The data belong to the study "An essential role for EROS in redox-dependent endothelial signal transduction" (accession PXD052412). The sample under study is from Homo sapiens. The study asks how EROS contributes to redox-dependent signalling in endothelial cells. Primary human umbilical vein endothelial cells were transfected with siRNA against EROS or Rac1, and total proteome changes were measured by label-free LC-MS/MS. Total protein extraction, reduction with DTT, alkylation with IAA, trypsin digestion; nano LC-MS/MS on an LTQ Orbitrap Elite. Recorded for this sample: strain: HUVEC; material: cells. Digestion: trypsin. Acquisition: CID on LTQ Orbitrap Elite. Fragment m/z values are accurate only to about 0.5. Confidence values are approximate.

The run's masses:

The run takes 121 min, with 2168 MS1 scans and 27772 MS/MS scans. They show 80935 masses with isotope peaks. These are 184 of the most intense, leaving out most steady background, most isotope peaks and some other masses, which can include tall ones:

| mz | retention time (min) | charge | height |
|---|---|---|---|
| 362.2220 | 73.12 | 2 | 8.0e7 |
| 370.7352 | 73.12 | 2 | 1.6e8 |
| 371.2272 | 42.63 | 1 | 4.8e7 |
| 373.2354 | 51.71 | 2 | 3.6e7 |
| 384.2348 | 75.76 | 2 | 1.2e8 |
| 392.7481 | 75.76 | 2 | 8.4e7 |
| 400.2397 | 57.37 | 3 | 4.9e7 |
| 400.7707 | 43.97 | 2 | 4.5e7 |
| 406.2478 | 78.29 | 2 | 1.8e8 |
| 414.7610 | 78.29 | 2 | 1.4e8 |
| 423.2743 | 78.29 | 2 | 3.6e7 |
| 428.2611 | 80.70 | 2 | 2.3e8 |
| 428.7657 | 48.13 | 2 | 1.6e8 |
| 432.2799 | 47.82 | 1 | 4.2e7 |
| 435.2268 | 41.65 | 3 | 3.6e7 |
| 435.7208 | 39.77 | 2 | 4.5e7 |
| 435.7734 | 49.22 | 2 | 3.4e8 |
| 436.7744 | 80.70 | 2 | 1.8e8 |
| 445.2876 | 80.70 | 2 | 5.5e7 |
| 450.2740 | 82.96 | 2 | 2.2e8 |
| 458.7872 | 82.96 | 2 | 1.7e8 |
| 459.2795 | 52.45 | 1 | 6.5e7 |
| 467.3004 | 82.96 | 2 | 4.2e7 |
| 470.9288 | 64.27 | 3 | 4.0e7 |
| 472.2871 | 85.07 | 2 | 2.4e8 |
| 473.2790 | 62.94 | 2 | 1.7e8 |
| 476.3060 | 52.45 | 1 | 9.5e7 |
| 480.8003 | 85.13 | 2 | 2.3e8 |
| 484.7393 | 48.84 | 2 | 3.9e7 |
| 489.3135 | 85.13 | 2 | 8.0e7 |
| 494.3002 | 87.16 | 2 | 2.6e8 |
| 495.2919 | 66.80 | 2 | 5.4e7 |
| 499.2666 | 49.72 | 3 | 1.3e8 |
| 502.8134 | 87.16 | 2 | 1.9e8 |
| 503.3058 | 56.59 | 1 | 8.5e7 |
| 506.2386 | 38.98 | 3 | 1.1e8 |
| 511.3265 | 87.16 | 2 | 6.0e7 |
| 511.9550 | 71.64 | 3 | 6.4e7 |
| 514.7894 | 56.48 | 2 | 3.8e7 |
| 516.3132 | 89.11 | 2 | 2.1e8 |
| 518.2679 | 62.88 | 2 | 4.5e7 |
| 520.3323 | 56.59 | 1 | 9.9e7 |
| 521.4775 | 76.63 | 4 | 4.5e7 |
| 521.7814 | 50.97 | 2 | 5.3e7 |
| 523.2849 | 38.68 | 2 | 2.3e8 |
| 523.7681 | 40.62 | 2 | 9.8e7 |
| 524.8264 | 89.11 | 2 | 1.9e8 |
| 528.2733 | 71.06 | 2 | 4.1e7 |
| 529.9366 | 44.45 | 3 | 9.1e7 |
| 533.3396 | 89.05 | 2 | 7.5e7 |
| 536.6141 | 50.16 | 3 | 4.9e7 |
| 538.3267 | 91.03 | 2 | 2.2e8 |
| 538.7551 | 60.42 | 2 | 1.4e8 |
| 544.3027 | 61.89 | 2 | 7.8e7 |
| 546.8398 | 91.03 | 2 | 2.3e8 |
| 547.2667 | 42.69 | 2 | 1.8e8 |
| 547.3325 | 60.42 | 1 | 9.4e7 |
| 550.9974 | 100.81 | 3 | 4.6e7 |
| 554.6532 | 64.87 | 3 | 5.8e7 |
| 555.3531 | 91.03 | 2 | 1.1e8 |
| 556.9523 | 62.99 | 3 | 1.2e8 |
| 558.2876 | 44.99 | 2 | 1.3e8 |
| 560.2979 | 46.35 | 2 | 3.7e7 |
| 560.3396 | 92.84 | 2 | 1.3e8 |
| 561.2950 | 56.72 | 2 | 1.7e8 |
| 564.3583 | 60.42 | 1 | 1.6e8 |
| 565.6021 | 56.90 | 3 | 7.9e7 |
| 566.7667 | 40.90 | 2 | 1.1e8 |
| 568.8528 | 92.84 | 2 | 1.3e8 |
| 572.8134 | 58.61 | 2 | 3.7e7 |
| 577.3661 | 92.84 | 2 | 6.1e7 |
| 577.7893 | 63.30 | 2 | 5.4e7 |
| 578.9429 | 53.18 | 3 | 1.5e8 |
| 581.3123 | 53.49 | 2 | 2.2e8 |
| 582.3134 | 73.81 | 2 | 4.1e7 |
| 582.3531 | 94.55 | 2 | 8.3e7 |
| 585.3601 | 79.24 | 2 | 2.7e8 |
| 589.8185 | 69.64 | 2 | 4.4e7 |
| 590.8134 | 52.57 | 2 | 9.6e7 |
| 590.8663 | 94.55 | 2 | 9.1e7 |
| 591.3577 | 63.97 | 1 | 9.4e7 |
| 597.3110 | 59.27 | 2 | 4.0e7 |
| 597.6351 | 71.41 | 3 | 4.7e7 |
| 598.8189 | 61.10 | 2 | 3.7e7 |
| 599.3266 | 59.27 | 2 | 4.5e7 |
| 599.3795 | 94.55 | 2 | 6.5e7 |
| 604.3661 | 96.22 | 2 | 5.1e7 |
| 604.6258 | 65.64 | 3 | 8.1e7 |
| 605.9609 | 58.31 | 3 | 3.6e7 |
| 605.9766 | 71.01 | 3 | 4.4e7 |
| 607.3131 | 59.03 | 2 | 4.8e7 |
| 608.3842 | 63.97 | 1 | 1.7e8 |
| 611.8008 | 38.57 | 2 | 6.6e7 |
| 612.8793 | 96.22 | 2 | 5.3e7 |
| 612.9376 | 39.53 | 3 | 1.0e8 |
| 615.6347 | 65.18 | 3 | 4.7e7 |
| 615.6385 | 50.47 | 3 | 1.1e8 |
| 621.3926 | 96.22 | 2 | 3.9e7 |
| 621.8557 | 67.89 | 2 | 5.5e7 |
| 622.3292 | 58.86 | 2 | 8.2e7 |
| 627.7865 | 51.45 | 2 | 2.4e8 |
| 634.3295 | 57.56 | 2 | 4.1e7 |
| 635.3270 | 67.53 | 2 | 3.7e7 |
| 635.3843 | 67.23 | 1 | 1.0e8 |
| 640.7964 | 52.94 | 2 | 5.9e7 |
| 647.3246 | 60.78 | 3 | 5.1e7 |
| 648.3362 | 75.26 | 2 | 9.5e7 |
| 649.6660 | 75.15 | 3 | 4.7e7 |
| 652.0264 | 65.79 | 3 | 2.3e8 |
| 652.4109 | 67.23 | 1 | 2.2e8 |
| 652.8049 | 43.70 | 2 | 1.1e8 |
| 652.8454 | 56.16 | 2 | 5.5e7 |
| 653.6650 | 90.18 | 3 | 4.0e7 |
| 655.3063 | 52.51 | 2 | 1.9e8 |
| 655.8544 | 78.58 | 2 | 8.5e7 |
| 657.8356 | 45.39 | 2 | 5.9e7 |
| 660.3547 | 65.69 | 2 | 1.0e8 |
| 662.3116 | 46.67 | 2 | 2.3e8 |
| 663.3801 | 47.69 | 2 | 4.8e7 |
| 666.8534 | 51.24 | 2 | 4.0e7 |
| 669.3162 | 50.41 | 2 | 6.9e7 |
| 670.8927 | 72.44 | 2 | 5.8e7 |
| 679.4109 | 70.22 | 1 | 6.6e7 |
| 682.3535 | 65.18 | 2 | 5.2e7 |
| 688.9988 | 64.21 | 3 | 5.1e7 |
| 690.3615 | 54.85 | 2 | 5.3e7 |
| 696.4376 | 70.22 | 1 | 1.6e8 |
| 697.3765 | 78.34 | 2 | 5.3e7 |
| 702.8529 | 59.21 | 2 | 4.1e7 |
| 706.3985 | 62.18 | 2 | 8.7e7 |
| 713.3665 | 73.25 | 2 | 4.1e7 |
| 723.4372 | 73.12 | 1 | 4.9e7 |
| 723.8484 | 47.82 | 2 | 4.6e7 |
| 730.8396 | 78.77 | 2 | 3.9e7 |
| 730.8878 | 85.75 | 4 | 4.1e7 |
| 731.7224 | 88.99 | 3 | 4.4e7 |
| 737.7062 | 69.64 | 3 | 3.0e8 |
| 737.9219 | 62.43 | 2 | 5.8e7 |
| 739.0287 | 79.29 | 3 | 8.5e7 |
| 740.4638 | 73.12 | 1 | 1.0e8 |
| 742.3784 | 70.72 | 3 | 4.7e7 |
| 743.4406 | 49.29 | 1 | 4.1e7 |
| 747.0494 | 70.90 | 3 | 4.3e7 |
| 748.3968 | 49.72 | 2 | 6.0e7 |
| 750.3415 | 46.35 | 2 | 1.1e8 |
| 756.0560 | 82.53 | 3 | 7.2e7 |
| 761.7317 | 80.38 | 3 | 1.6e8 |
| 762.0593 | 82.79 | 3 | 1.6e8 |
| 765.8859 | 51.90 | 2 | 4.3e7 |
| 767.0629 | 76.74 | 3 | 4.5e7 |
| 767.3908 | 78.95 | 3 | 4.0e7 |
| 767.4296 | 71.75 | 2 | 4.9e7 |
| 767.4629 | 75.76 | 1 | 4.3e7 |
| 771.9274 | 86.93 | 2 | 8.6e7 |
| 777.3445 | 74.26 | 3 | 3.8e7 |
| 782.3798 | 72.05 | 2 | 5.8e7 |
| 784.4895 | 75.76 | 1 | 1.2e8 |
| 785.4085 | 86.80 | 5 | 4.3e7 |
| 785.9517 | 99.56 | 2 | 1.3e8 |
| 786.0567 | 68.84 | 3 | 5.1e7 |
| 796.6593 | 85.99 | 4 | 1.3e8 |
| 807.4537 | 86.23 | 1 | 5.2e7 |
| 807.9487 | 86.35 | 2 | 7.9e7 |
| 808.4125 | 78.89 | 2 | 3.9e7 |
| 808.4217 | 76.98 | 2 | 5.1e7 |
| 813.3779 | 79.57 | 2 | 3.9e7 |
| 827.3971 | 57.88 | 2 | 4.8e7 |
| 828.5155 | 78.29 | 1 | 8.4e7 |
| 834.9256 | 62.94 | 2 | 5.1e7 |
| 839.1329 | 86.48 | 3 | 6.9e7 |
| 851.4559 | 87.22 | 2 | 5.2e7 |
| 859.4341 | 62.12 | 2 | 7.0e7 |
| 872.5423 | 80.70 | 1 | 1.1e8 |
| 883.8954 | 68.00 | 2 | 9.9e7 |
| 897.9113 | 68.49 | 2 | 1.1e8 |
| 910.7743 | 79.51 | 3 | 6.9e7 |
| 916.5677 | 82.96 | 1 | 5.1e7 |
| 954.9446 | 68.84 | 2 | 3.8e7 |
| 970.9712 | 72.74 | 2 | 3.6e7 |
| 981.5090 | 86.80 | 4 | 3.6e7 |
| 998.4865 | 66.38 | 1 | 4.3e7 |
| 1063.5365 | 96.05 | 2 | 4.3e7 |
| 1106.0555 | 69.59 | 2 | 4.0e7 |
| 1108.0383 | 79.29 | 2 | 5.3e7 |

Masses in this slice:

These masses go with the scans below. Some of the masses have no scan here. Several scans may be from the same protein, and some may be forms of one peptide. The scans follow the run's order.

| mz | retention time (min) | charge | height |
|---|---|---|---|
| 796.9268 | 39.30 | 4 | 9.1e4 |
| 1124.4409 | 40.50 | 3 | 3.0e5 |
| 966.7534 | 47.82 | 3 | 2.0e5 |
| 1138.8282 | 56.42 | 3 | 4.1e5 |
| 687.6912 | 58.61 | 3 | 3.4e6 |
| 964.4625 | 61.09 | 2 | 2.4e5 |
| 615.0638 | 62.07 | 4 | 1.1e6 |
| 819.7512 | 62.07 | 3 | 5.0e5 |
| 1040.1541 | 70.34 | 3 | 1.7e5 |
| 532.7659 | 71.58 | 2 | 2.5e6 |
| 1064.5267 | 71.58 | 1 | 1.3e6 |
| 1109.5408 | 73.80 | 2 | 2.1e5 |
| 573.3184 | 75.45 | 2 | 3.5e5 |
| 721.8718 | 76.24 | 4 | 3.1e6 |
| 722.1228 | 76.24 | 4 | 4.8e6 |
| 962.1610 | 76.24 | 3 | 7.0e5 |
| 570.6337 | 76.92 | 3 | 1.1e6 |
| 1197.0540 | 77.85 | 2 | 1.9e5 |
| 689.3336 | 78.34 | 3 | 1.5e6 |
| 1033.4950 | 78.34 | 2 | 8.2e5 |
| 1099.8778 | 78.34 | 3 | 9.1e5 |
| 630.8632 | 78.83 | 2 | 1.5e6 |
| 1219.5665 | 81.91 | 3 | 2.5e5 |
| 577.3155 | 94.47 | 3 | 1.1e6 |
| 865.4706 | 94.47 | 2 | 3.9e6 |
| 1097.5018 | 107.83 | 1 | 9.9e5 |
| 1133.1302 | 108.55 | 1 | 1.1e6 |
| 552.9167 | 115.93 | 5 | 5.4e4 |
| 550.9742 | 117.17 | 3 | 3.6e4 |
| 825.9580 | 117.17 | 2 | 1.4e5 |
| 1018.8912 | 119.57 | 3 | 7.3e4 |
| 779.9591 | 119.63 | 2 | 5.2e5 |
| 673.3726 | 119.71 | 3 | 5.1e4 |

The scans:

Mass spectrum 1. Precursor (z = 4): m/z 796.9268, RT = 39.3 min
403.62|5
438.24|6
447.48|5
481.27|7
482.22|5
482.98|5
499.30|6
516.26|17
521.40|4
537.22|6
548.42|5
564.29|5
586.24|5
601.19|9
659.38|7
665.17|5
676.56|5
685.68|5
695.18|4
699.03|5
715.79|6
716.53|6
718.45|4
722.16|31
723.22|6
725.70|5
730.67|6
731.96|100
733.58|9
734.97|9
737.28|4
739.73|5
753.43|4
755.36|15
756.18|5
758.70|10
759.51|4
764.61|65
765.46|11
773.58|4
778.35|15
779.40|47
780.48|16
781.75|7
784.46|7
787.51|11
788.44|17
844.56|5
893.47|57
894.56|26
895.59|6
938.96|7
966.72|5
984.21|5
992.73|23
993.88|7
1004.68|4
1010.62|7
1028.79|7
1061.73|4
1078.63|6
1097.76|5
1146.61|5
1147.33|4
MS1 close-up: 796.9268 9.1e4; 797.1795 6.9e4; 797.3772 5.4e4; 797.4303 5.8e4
Top candidate: RPVRPHTVEKPVPSSSGGDAHVPHGSQVIR via the M+1 peak
Assignment confidence: 35%
Annotation: 764.61 b22³⁺; 893.47 y8; 779.40 y7-NH3; 780.48 y7-NH3+i; 778.35 y7-H2O; 758.70 y15²⁺ or b22-H2O³⁺; 601.19 b10²⁺ or y11²⁺; 659.38 y6; 844.56 b7

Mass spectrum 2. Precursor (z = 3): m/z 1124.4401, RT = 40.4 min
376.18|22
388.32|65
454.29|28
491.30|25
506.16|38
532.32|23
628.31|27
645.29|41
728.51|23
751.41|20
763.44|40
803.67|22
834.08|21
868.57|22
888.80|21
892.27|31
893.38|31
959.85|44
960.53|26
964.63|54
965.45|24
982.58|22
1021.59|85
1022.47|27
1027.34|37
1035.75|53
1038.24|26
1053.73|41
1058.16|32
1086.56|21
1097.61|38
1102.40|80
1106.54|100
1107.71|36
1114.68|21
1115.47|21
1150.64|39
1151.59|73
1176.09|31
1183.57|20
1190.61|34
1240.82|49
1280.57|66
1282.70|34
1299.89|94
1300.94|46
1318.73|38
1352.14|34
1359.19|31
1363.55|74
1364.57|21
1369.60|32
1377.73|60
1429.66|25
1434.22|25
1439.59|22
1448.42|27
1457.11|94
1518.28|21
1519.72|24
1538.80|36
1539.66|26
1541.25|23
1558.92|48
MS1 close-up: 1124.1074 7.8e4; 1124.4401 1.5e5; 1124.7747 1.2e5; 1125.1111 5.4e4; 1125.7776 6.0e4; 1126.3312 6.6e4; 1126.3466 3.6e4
Top candidate: EITDGEEKTEGEEEQ(deam)EEEEEEEEEEGGDK
Assignment confidence: 70%
Next best: EITDGEEKTEGEEEQEEEEEEEEEEGGDK via the M+1 peak - 5%
The 1 Da shift has two readings: isotope or deamidation.
Annotation for the first candidate: 1457.11 y25²⁺; 1299.89 y22²⁺; 1021.59 y9; 1240.82 b21²⁺; 645.29 b6; 763.44 y7; 1150.64 y10; 1318.73 b12; 1027.34 y17²⁺; 1369.60 b23²⁺; 1176.09 b20²⁺; 892.27 y8; 1022.47 y9+i; 1448.42 y25-H2O²⁺; 1434.22 b24²⁺; 1429.66 b13-H2O; 1519.72 y13-H2O; 376.18 y4; 982.58 b17²⁺; 1114.68 b10-H2O; 834.08 y14²⁺; 1518.28 b26-H2O²⁺

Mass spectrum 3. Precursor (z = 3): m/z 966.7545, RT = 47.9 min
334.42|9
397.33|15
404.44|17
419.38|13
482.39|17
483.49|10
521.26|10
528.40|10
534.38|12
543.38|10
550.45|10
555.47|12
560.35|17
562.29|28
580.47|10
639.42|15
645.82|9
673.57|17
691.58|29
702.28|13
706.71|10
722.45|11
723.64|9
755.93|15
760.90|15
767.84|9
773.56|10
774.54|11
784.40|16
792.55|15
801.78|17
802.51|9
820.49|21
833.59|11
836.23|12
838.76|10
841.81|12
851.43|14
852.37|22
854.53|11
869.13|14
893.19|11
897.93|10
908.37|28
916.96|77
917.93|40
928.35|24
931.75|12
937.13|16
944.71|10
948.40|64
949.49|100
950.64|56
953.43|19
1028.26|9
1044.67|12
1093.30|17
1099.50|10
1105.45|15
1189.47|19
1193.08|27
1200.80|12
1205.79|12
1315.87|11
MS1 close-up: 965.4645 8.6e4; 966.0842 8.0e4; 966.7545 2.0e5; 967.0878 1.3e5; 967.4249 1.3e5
Top candidate: ENQDGPAPQEEGKGGQSRDSDQAPEDR via the M+1 peak
Assignment confidence: 25%
Annotation: 852.37 y16²⁺; 419.38 y3

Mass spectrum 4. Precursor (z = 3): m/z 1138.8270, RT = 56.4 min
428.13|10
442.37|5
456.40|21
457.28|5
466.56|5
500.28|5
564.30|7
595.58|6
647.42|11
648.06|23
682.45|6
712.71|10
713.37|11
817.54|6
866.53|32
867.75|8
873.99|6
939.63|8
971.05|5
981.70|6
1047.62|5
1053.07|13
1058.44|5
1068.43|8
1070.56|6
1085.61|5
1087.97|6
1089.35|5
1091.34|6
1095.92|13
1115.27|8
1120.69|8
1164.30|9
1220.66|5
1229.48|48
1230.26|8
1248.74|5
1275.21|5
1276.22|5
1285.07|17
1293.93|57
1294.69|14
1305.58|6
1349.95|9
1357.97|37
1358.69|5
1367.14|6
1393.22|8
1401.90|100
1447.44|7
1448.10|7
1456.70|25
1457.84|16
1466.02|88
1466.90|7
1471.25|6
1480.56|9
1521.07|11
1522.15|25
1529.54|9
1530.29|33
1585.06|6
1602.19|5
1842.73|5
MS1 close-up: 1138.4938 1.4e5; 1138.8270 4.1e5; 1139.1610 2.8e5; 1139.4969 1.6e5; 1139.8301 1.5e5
Top candidate: ELLQESQ(deam)EEEEEEEEEMPSKDPSPEPPSR
Assignment confidence: 25%
Next best: ELLQESQEEEEEEEEEMPSKDPSPEPPSR via the M+1 peak - 20%
The 1 Da shift has two readings: isotope or deamidation.
Annotation for the first candidate: 1401.90 y24²⁺; 1466.02 y25²⁺; 1293.93 y22²⁺ or y12; 1229.48 y21²⁺; 1357.97 y23²⁺; 1530.29 y26²⁺; 866.53 y8; 1456.70 b12-H2O; 456.40 y4; 1457.84 b12-H2O+i; 1095.92 y28³⁺; 647.42 y12²⁺; 1480.56 b25²⁺; 981.70 y9; 1367.14 b23²⁺; 1070.56 b9-NH3; 1471.25 b25-H2O²⁺; 457.28 y4+i; 1275.21 b21²⁺; 971.05 y17²⁺; 1058.44 y27³⁺

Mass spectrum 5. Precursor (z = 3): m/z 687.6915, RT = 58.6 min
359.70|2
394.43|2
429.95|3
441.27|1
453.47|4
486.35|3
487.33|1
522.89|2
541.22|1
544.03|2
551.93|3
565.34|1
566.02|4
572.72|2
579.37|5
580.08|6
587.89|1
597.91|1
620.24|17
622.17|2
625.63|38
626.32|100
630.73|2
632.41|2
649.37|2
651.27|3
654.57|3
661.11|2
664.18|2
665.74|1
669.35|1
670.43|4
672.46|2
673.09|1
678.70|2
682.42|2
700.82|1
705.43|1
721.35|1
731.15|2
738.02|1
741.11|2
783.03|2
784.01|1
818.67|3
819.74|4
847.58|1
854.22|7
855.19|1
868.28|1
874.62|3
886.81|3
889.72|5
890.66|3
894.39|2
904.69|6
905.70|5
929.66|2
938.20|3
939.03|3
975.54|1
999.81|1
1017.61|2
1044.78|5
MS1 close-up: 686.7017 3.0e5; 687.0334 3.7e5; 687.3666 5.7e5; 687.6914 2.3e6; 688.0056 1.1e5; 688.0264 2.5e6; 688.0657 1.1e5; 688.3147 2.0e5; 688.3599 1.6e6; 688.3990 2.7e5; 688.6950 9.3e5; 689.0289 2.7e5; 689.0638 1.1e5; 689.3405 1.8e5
Top candidate: ADPAAASHPLLLN(deam)GDATVAQK
Assignment confidence: 60%
Annotation: 854.22 y17²⁺; 904.69 y9; 889.72 y18²⁺; 1044.78 b11; 566.02 y11²⁺; 938.20 y19²⁺; 783.03 y15²⁺; 894.39 b19²⁺

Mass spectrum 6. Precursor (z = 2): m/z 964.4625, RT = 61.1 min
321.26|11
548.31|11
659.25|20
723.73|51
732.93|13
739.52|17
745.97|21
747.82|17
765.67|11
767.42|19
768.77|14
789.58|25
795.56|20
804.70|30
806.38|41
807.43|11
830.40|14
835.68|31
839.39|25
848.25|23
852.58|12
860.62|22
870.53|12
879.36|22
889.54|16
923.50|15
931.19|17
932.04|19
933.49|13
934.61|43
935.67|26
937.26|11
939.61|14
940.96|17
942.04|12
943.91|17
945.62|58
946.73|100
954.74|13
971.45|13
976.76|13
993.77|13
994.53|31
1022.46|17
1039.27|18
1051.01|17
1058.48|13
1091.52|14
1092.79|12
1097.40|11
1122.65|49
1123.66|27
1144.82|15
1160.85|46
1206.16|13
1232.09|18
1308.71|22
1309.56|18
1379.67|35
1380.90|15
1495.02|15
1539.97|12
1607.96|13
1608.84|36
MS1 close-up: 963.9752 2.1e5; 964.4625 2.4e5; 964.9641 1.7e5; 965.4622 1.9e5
Top candidate: AVTLHDQGTAQWADLSSQ
Assignment confidence: 99%
Annotation: 1122.65 b11; 934.61 y8; 806.38 y7; 1379.67 b13; 994.53 b10; 1123.66 b11+i; 935.67 y8+i; 879.36 y16²⁺; 1308.71 b12; 1309.56 b12+i; 923.50 b9; 1607.96 b15; 321.26 y3; 807.43 y7+i

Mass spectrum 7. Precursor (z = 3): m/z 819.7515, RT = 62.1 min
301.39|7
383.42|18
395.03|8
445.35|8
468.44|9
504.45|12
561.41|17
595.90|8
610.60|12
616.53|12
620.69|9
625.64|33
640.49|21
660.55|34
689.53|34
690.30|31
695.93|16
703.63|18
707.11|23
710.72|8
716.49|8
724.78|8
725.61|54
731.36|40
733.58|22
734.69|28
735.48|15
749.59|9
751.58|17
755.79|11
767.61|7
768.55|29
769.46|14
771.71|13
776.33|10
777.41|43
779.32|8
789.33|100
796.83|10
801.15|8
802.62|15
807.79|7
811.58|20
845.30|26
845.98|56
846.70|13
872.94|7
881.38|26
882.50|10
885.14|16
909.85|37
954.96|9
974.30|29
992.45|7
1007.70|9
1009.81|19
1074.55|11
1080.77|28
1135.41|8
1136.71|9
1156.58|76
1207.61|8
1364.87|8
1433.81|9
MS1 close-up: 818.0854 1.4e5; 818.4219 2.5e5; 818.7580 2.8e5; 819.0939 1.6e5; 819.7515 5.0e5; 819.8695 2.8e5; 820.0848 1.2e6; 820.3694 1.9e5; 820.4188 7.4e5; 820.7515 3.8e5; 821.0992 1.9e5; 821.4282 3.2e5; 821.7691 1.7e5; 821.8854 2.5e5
Top candidate: KLHEEEIQELQAQIQEQHVQ
Assignment confidence: 99%
Annotation: 789.33 b13²⁺; 1156.58 b19²⁺; 777.41 y19³⁺; 909.85 b15²⁺; 689.53 b11²⁺; 625.64 b10²⁺; 768.55 y6; 974.30 b16²⁺; 1080.77 y9; 640.49 y5; 1009.81 y8; 383.42 y3; 751.58 y6-NH3; 769.46 y6+i; 846.70 y14²⁺; 504.45 b8²⁺; 616.53 b10-H2O²⁺; 749.59 b6-NH3; 1007.70 b8; 1136.71 b9

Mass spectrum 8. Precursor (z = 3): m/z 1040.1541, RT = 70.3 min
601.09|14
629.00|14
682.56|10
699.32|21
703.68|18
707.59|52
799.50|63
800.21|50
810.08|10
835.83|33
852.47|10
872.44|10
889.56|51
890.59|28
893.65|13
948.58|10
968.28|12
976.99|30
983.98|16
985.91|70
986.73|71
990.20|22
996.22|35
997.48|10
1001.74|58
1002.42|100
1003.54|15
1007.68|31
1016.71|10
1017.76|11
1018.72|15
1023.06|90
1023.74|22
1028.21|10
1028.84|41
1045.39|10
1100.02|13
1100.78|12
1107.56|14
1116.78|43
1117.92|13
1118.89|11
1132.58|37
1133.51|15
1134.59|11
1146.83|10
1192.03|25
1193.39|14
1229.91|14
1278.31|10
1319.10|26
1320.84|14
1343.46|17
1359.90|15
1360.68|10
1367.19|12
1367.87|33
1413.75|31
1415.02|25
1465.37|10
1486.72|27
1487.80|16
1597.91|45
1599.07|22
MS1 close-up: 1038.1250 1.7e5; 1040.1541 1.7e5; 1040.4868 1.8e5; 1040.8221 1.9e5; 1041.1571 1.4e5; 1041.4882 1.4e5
Top candidate: QEKPSS(ph)PSPMPSSTPSPSLNLGNTEEAIR
Assignment confidence: 40%
Next best: QEKPSSPS(ph)PMPSSTPSPSLNLGNTEEAIR - 35%; QEKPS(ph)SPSPMPSSTPSPSLNLGNTEEAIR - 10%
These differ only in where the modification sits.
Annotation for the first candidate: 1002.42 y9 or b19²⁺; 985.91 y19²⁺; 799.50 y15²⁺; 707.59 y13²⁺; 889.56 y8; 1597.91 y15; 1116.78 y10; 1413.75 y13; 1007.68 precursor-H3PO4³⁺; 890.59 y8+i; 1319.10 y25²⁺; 1192.03 y23²⁺ or b23-H2O²⁺; 1599.07 y15+i; 1229.91 y11; 1100.02 y21²⁺; 1117.92 y10+i; 1367.19 y26²⁺ or b27-H3PO4²⁺; 810.08 b15²⁺; 872.44 y8-NH3

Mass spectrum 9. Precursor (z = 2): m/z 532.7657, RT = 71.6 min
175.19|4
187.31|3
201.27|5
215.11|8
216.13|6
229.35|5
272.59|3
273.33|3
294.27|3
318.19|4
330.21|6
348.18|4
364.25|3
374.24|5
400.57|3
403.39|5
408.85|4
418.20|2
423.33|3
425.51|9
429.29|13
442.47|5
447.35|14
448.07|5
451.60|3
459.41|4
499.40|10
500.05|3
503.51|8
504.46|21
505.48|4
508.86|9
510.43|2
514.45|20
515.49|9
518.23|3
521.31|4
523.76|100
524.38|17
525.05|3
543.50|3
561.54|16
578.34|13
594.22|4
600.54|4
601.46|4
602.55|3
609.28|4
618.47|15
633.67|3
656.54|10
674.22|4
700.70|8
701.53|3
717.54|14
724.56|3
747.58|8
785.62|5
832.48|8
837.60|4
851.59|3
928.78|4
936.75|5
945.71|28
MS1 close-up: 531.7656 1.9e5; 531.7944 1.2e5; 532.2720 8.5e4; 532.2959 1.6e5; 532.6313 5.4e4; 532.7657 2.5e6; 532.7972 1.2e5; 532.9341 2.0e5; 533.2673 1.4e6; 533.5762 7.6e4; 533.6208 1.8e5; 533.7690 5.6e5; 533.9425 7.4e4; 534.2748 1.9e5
Top candidate: FDGALNVDLT
Assignment confidence: 99%
Annotation: 523.76 precursor-H2O²⁺; 945.71 b9; 504.46 b5; 561.54 y5; 618.47 b6; 717.54 b7; 447.35 y4; 429.29 y4-H2O; 656.54 y6-H2O; 832.48 b8; 785.62 y8-NH3; 505.48 b5+i; 600.54 b6-H2O; 543.50 y5-H2O

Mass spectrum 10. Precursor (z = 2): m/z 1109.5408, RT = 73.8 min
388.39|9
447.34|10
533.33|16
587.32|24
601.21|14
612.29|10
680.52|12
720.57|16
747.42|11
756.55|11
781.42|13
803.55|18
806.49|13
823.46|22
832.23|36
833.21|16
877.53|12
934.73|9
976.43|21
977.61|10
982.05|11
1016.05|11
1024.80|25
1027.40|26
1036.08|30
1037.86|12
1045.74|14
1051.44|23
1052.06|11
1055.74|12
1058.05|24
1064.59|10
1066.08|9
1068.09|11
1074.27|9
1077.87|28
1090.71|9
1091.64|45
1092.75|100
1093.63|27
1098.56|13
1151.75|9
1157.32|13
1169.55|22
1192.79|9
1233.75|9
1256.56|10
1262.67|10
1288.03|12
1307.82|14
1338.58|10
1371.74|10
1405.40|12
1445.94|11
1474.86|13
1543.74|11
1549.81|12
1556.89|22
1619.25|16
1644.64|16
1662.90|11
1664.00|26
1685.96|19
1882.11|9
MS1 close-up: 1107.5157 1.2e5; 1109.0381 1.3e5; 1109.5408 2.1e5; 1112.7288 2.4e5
Top candidate: INVDIPEEANQNLSFGATER via the M+1 peak
Assignment confidence: 20%
Next best: IN(deam)VDIPEEANQNLSFGATER - 10%
The 1 Da shift has two readings: isotope or deamidation.
Annotation for the first candidate: 832.23 y15²⁺; 976.43 y9-H2O; 533.33 y5; 1307.82 y12; 781.42 b7; 680.52 y6; 1662.90 y15; 977.61 y9-H2O+i

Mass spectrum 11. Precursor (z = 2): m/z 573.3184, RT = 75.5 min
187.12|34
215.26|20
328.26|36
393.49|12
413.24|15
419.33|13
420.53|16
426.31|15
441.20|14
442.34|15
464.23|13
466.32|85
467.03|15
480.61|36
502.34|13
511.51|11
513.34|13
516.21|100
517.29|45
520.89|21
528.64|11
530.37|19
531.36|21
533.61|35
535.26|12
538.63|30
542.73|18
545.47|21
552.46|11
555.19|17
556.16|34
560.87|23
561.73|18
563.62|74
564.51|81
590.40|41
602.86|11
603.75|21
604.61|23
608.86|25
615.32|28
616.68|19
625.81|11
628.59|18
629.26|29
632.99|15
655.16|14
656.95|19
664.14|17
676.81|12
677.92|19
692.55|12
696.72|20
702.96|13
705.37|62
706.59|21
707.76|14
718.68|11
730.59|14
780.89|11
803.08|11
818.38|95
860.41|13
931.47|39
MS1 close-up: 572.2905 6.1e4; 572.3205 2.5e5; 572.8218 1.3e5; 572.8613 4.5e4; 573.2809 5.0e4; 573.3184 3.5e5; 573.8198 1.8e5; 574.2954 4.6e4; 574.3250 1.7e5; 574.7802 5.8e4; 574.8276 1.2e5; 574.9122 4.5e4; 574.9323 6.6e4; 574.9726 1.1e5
Top candidate: TLLLDGNPFR
Assignment confidence: 99%
Annotation: 818.38 y7; 466.32 y8²⁺; 564.51 precursor-H2O²⁺; 705.37 y6; 590.40 y5; 931.47 y8; 328.26 b3; 533.61 y4; 187.12 a2; 556.16 b5; 215.26 b2; 441.20 b4; 419.33 y3

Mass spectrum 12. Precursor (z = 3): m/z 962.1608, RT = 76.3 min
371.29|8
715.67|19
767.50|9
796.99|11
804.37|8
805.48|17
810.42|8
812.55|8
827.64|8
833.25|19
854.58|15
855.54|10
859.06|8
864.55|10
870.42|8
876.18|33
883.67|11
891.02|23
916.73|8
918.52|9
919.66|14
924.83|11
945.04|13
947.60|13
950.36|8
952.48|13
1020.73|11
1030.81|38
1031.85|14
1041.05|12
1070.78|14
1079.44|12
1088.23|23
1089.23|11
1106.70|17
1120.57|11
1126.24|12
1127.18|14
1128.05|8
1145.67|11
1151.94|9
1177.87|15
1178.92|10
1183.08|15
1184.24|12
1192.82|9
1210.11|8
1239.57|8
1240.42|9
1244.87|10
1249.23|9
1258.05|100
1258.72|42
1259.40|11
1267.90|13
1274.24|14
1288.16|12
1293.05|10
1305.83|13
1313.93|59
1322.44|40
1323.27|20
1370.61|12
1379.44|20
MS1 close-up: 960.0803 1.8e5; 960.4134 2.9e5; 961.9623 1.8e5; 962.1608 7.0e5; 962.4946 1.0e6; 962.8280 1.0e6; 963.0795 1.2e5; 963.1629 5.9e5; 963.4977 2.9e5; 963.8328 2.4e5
Top candidate: KIEPELDGSAQVTSHDASTNGLINFIK
Assignment confidence: 99%
Annotation: 1258.05 y24²⁺; 1322.44 y25²⁺; 1030.81 y20²⁺; 876.18 b25³⁺; 1088.23 y21²⁺; 715.67 y13²⁺; 1106.70 y10; 854.58 b16²⁺ or a8; 1177.87 y11; 1183.08 b23²⁺; 1267.90 b12; 1126.24 b22²⁺; 924.83 b18-H2O²⁺; 796.99 b15²⁺; 1178.92 y11+i; 864.55 b8-H2O; 918.52 y8; 371.29 b3; 859.06 y16²⁺

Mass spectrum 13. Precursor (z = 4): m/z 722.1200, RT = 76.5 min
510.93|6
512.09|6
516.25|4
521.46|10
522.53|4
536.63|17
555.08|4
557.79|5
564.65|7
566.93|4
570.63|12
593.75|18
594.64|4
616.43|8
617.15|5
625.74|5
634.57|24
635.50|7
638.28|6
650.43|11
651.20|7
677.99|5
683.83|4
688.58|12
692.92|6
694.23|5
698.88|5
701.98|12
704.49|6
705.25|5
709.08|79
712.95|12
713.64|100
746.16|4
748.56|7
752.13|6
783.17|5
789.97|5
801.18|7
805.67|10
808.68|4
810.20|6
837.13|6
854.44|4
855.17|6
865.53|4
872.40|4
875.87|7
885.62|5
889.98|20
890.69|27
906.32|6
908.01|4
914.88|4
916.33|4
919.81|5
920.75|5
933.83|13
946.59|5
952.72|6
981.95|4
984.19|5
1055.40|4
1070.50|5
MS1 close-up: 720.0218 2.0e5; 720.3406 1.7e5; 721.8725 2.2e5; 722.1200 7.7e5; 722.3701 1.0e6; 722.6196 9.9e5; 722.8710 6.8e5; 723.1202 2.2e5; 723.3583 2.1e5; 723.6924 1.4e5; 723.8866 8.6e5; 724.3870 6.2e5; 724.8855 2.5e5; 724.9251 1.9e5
Top candidate: KIEPELDGSAQVTSHDASTN(deam)GLINFIK
Assignment confidence: 35%
Next best: KIEPELDGSAQVTSHDASTNGLIN(deam)FIK - 30%
These differ only in where the modification sits.
Annotation for the first candidate: 713.64 b21³⁺; 634.57 y5 or b12²⁺; 889.98 b17²⁺; 593.75 b17³⁺; 933.83 b18²⁺; 521.46 y4; 522.53 y4+i

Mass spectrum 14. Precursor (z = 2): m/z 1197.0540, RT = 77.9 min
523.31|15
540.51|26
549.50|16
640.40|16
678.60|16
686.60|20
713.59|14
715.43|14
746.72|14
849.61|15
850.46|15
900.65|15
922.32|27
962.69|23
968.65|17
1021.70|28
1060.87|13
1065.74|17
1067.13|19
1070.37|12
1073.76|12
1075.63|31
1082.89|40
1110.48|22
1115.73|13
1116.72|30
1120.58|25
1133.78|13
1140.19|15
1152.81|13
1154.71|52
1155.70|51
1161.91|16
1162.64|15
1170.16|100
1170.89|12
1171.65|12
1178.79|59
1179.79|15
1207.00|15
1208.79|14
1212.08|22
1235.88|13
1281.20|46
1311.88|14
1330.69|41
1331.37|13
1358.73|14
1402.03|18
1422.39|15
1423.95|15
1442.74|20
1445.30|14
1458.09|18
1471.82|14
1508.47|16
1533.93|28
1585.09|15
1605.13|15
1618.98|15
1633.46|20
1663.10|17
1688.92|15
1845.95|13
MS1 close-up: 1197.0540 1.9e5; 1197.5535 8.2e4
Top candidate: LEWGEDEESLELIYHGTDTR via the M+1 peak
Assignment confidence: 55%
Annotation: 1075.63 b9 or y9; 1533.93 y13; 962.69 y8; 686.60 y6; 1663.10 y14; 549.50 y5; 849.61 y7; 1140.19 y19²⁺; 1688.92 b14-H2O

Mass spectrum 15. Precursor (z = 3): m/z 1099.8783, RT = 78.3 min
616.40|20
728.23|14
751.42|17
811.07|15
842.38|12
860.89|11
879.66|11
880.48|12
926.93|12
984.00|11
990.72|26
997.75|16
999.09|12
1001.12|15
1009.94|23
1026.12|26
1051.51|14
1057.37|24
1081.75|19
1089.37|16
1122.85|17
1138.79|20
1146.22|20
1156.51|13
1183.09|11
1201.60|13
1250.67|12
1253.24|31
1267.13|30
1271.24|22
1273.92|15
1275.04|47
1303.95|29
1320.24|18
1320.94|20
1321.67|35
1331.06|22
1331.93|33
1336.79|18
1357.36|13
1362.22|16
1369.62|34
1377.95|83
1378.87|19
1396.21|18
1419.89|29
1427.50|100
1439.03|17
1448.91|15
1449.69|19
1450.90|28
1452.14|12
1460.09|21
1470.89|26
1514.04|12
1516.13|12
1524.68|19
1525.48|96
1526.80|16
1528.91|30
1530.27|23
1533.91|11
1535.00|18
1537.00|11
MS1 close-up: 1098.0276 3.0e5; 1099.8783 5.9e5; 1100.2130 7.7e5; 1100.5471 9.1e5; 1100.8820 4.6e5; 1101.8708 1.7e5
Top candidate: LHEEEIQELQAQIQEQHVQIDVDVSKPD
Assignment confidence: 35%
Annotation: 1525.48 b26-H2O²⁺; 1321.67 y23-H2O²⁺; 1331.06 y23²⁺; 1460.09 y25²⁺; 751.42 b6; 1089.37 y19²⁺

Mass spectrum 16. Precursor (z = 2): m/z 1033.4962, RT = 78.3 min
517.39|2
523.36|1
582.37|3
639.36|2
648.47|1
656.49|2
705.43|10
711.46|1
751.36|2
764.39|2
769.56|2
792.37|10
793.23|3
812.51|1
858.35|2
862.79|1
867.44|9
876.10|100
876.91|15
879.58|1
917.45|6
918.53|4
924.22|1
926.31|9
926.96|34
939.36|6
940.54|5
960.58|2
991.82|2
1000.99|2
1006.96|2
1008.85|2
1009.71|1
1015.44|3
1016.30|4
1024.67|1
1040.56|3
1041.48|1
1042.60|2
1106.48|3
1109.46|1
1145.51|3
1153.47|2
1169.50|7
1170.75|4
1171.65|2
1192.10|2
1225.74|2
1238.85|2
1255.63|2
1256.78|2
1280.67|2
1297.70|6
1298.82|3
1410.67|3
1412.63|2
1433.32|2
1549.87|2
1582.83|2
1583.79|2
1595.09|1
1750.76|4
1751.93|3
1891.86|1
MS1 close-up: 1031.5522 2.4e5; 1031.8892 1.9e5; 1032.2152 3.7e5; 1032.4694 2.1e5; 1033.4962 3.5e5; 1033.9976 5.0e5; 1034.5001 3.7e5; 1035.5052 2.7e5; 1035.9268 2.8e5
Top candidate: TLTPAGDLQETFSGMDQVR
Assignment confidence: 99%
Annotation: 876.10 y16²⁺; 705.43 y6; 792.37 y7; 926.31 y17²⁺; 1169.50 y10; 939.36 y8; 1297.70 y11; 917.45 y17-H2O²⁺; 1750.76 y16; 1751.93 y16+i; 1040.56 y9; 793.23 y7+i; 1298.82 y11+i; 1410.67 y12; 751.36 b8-H2O; 1256.78 b12-H2O; 517.39 y4; 1041.48 y9+i

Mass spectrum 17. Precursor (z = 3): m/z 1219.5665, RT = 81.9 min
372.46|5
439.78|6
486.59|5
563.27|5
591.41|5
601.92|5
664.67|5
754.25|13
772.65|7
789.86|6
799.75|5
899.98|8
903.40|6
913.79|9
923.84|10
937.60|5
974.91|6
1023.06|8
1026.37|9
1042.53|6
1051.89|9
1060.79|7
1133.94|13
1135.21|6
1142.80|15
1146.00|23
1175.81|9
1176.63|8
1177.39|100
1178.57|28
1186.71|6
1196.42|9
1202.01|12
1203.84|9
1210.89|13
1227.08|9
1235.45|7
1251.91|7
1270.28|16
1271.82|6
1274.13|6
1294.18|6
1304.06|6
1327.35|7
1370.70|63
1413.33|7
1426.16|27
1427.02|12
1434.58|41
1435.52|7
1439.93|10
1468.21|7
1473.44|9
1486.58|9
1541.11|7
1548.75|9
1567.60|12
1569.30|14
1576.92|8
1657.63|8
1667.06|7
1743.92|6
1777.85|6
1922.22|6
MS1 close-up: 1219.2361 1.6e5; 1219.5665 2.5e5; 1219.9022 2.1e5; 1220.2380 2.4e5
Top candidate: TLSMENIQSLNAAYATSGPMYLSDHEN(deam)VGSETPK
Assignment confidence: 75%
Annotation: 1370.70 y26²⁺; 1434.58 y27²⁺; 1270.28 y24²⁺; 1142.80 y21²⁺; 1133.94 y21-H2O²⁺ or y21-NH3²⁺; 1051.89 y20-H2O²⁺; 1196.42 y11-NH3; 1576.92 y14; 1413.33 b26²⁺; 1327.35 y25²⁺; 1777.85 b17-H2O; 974.91 y18²⁺

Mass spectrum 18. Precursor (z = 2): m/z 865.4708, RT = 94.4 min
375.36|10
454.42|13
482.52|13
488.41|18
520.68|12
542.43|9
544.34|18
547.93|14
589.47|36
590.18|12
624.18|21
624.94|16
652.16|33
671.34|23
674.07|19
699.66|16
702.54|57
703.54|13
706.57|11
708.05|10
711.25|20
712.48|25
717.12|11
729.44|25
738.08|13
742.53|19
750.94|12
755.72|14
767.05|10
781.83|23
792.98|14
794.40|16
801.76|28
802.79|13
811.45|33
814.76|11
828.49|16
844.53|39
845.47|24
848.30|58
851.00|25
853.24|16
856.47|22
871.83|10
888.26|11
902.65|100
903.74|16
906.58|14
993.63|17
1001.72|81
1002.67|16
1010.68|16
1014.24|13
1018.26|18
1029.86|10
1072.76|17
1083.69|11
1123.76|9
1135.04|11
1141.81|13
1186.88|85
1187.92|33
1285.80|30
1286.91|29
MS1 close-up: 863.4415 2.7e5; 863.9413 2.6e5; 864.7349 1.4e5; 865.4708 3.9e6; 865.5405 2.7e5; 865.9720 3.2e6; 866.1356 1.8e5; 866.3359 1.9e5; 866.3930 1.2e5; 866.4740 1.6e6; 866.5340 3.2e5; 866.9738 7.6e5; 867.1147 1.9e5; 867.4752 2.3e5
Top candidate: DNSQVNAVTVLTLLDK
Assignment confidence: 99%
Annotation: 902.65 y8; 1186.88 y11; 1001.72 y9; 702.54 y6; 589.47 y5; 811.45 b8-NH3; 1187.92 y11+i; 1285.80 y12; 1286.91 y12+i; 712.48 b7-NH3; 729.44 b7; 856.47 precursor-H2O²⁺; 488.41 y4; 544.34 b5; 1072.76 y10; 1002.67 y9+i; 828.49 b8; 903.74 y8+i; 1010.68 b10-H2O; 703.54 y6+i; 1141.81 b11; 375.36 y3; 1123.76 b11-H2O

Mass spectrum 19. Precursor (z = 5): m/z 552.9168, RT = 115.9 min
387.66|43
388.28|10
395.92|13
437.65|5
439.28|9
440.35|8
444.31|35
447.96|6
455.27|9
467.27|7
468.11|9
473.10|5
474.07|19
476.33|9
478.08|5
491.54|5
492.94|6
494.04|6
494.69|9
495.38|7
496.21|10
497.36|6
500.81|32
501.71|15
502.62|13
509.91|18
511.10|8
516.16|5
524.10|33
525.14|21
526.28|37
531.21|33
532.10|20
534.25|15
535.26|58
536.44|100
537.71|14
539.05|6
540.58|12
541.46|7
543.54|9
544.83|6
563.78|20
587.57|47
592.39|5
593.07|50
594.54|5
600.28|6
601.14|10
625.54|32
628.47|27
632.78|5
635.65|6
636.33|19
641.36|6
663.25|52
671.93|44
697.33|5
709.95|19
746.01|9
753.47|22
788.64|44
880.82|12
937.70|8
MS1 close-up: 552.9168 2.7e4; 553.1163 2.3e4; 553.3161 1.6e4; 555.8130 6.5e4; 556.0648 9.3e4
Top candidate: ELRRPYTVAIAAYALALLGKLEGDR via the M+1 peak
Assignment confidence: 65%
Annotation: 536.44 y10²⁺; 593.07 y11²⁺; 587.57 b16³⁺; 788.64 b14²⁺; 387.66 y7²⁺; 526.28 b14³⁺; 444.31 y8²⁺; 500.81 y9²⁺; 628.47 y12²⁺; 709.95 y13²⁺; 880.82 b16²⁺; 476.33 y4

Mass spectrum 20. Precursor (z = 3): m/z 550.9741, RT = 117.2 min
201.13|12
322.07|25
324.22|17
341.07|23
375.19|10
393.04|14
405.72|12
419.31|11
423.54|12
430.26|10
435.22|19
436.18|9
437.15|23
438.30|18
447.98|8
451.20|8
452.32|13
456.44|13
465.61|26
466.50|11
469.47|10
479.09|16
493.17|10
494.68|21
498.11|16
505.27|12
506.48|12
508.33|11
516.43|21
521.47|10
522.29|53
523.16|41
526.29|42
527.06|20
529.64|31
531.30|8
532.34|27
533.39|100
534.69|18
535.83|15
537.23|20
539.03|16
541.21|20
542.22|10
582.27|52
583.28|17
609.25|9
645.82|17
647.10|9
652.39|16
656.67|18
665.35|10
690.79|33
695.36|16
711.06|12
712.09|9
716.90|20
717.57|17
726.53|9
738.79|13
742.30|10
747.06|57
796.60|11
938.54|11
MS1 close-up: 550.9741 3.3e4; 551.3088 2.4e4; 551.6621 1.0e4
Top candidate: TVEPLDSLTLFLFR
Assignment confidence: 99%
Annotation: 522.29 b5-H2O; 582.27 y4; 526.29 b10-H2O²⁺; 322.07 y2; 435.22 y3; 583.28 y4+i; 695.36 y5; 738.79 b13²⁺; 201.13 b2; 796.60 y6; 665.35 b12²⁺; 742.30 b7

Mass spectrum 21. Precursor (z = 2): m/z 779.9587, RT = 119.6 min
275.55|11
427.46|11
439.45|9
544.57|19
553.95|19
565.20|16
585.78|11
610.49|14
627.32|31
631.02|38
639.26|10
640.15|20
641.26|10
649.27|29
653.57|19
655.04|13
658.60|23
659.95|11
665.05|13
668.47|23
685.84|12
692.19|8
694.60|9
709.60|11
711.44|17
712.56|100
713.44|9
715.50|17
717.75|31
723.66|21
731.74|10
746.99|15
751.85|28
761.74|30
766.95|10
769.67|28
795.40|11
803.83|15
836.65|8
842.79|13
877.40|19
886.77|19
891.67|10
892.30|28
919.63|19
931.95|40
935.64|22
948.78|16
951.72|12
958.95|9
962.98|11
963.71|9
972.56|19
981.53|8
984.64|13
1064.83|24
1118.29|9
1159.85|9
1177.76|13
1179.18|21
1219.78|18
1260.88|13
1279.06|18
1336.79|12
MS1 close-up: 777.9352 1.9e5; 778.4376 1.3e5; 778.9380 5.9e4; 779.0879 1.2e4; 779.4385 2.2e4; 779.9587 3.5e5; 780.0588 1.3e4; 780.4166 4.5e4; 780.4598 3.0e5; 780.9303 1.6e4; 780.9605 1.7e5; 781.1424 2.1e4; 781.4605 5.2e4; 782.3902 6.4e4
Top candidate: LIIVSNPVDILTYV
Assignment confidence: 45%
Next best: LLIVSNPVDILTYV - 40%
I/L variants: identical fragment masses.
Annotation for the first candidate: 1064.83 b10; 723.66 y6; 919.63 y8; 1279.06 b12; 1219.78 y11; 1177.76 b11; 1260.88 b12-H2O; 951.72 b9; 1159.85 b11-H2O; 439.45 b4; 836.65 b8

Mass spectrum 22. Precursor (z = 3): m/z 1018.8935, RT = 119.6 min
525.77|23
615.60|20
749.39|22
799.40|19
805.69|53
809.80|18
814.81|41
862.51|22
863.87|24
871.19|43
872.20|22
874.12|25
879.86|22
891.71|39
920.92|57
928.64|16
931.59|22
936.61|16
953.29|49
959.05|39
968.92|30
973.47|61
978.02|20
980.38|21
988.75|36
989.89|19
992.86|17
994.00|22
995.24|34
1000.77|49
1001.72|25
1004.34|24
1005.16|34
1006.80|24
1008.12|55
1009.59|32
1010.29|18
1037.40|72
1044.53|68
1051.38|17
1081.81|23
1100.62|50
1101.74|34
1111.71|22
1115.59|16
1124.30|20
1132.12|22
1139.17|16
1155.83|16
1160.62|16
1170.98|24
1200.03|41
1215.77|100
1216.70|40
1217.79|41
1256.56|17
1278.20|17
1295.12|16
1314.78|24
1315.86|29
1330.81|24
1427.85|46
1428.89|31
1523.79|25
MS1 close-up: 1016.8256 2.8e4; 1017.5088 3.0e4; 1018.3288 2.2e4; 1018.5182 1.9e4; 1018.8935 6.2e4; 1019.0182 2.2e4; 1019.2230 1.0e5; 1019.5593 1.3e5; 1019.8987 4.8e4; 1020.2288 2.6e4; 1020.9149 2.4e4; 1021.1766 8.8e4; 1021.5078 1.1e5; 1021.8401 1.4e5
Top candidate: KAMEGTIDGSLINPTVIVDPFQILVAANK
Assignment confidence: 90%
Annotation: 1215.77 y11; 973.47 b10-NH3; 920.92 b18²⁺; 805.69 b16-H2O²⁺ or y15-H2O²⁺; 1100.62 y10; 1427.85 y13; 871.19 b17²⁺; 814.81 y15²⁺ or b16²⁺; 1101.74 y10+i; 1428.89 y13+i; 1314.78 y12; 1330.81 b13; 978.02 b19²⁺

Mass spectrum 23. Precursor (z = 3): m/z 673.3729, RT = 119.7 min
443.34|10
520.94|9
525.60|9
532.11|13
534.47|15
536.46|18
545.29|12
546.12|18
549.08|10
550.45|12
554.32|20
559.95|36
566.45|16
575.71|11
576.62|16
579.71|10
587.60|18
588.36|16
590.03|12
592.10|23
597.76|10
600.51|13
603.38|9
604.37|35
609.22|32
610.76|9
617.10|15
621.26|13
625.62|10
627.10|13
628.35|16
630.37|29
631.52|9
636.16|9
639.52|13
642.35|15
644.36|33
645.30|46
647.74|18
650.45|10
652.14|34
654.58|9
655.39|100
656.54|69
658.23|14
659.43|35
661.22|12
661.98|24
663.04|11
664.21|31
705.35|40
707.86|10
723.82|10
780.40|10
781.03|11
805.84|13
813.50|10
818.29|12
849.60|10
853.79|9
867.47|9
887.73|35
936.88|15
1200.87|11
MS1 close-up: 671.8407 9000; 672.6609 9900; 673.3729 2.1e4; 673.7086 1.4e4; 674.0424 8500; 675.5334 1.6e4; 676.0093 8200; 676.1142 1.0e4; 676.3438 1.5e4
Top candidate: LLIDVITVFGELTDENVK
Assignment confidence: 85%
Annotation: 705.35 y6; 604.37 y5; 554.32 b5; 536.46 b10²⁺ or b5-H2O; 576.62 y10²⁺; 818.29 y7; 1200.87 b11; 707.86 b13²⁺; 849.60 b8-H2O; 867.47 b8

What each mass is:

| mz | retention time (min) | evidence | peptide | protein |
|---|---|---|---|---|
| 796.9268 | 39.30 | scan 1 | RPVRPHTVEKPVPSSSGGDAHVPHGSQVIR via the M+1 peak (only a guess) | PITRM1, if the peptide is right |
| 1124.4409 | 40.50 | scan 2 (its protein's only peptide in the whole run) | EITDGEEKTEGEEEQ(deam)EEEEEEEEEEGGDK (uncertain) | CNPY4, if the peptide is right (rests on one peptide) |
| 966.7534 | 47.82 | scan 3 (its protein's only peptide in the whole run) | ENQDGPAPQEEGKGGQSRDSDQAPEDR via the M+1 peak (only a guess) | MYO18B, if the peptide is right (rests on one peptide) |
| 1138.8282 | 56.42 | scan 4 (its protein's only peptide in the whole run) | ELLQESQ(deam)EEEEEEEEEMPSKDPSPEPPSR (only a guess) | P3H3, if the peptide is right (rests on one peptide) |
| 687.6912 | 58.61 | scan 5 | ADPAAASHPLLLN(deam)GDATVAQK (uncertain) | MX1, if the peptide is right |
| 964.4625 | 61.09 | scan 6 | AVTLHDQGTAQWADLSSQ | UBA1 |
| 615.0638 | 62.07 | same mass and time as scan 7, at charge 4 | KLHEEEIQELQAQIQEQHVQ | VIM |
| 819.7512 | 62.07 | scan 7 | KLHEEEIQELQAQIQEQHVQ | VIM |
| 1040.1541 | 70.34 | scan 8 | QEKPSS(ph)PSPMPSSTPSPSLNLGNTEEAIR (site uncertain) | CAVIN2 |
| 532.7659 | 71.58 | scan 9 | FDGALNVDLT | TUBA1A (or a close relative) |
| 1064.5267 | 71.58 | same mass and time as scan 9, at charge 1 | FDGALNVDLT | TUBA1A (or a close relative) |
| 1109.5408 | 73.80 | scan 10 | INVDIPEEANQNLSFGATER via the M+1 peak (only a guess) | LRRC40, if the peptide is right |
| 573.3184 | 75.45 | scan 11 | TLLLDGNPFR | LRRC40 |
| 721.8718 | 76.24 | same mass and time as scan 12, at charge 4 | KIEPELDGSAQVTSHDASTNGLINFIK | GPI |
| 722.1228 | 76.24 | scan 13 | KIEPELDGSAQVTSHDASTN(deam)GLINFIK (only a guess) | GPI, if the peptide is right |
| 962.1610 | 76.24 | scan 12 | KIEPELDGSAQVTSHDASTNGLINFIK | GPI |
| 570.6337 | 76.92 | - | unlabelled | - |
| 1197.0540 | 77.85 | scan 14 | LEWGEDEESLELIYHGTDTR via the M+1 peak (uncertain) | FNDC3B, if the peptide is right |
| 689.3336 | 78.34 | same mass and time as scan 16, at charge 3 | TLTPAGDLQETFSGMDQVR | PITRM1 |
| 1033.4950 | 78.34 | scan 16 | TLTPAGDLQETFSGMDQVR | PITRM1 |
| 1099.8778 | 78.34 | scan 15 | LHEEEIQELQAQIQEQHVQIDVDVSKPD (only a guess) | VIM, if the peptide is right |
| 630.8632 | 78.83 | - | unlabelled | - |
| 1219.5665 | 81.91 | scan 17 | TLSMENIQSLNAAYATSGPMYLSDHEN(deam)VGSETPK (uncertain) | ERC1, if the peptide is right |
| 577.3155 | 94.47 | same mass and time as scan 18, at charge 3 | DNSQVNAVTVLTLLDK | CAVIN2 |
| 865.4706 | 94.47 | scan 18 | DNSQVNAVTVLTLLDK | CAVIN2 |
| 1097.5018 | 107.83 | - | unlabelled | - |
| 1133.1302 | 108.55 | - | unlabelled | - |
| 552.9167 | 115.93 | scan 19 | ELRRPYTVAIAAYALALLGKLEGDR via the M+1 peak (uncertain) | C3 of Bos taurus, a contaminant, if the peptide is right |
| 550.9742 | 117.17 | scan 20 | TVEPLDSLTLFLFR | ICAM2 |
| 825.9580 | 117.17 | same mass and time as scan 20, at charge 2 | TVEPLDSLTLFLFR | ICAM2 |
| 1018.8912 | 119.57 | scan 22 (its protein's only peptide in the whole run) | KAMEGTIDGSLINPTVIVDPFQILVAANK | TPRKB (rests on one peptide) |
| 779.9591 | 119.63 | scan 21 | LIIVSNPVDILTYV (I or L uncertain) | LDHA (or a close relative) |
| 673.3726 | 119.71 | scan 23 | LLIDVITVFGELTDENVK | VTA1 |

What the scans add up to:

- Scans 8 and 18: 2 peptides of Caveolae-associated protein 2 (CAVIN2, O95810). These scans cover residues 20-64 of its 425 residues.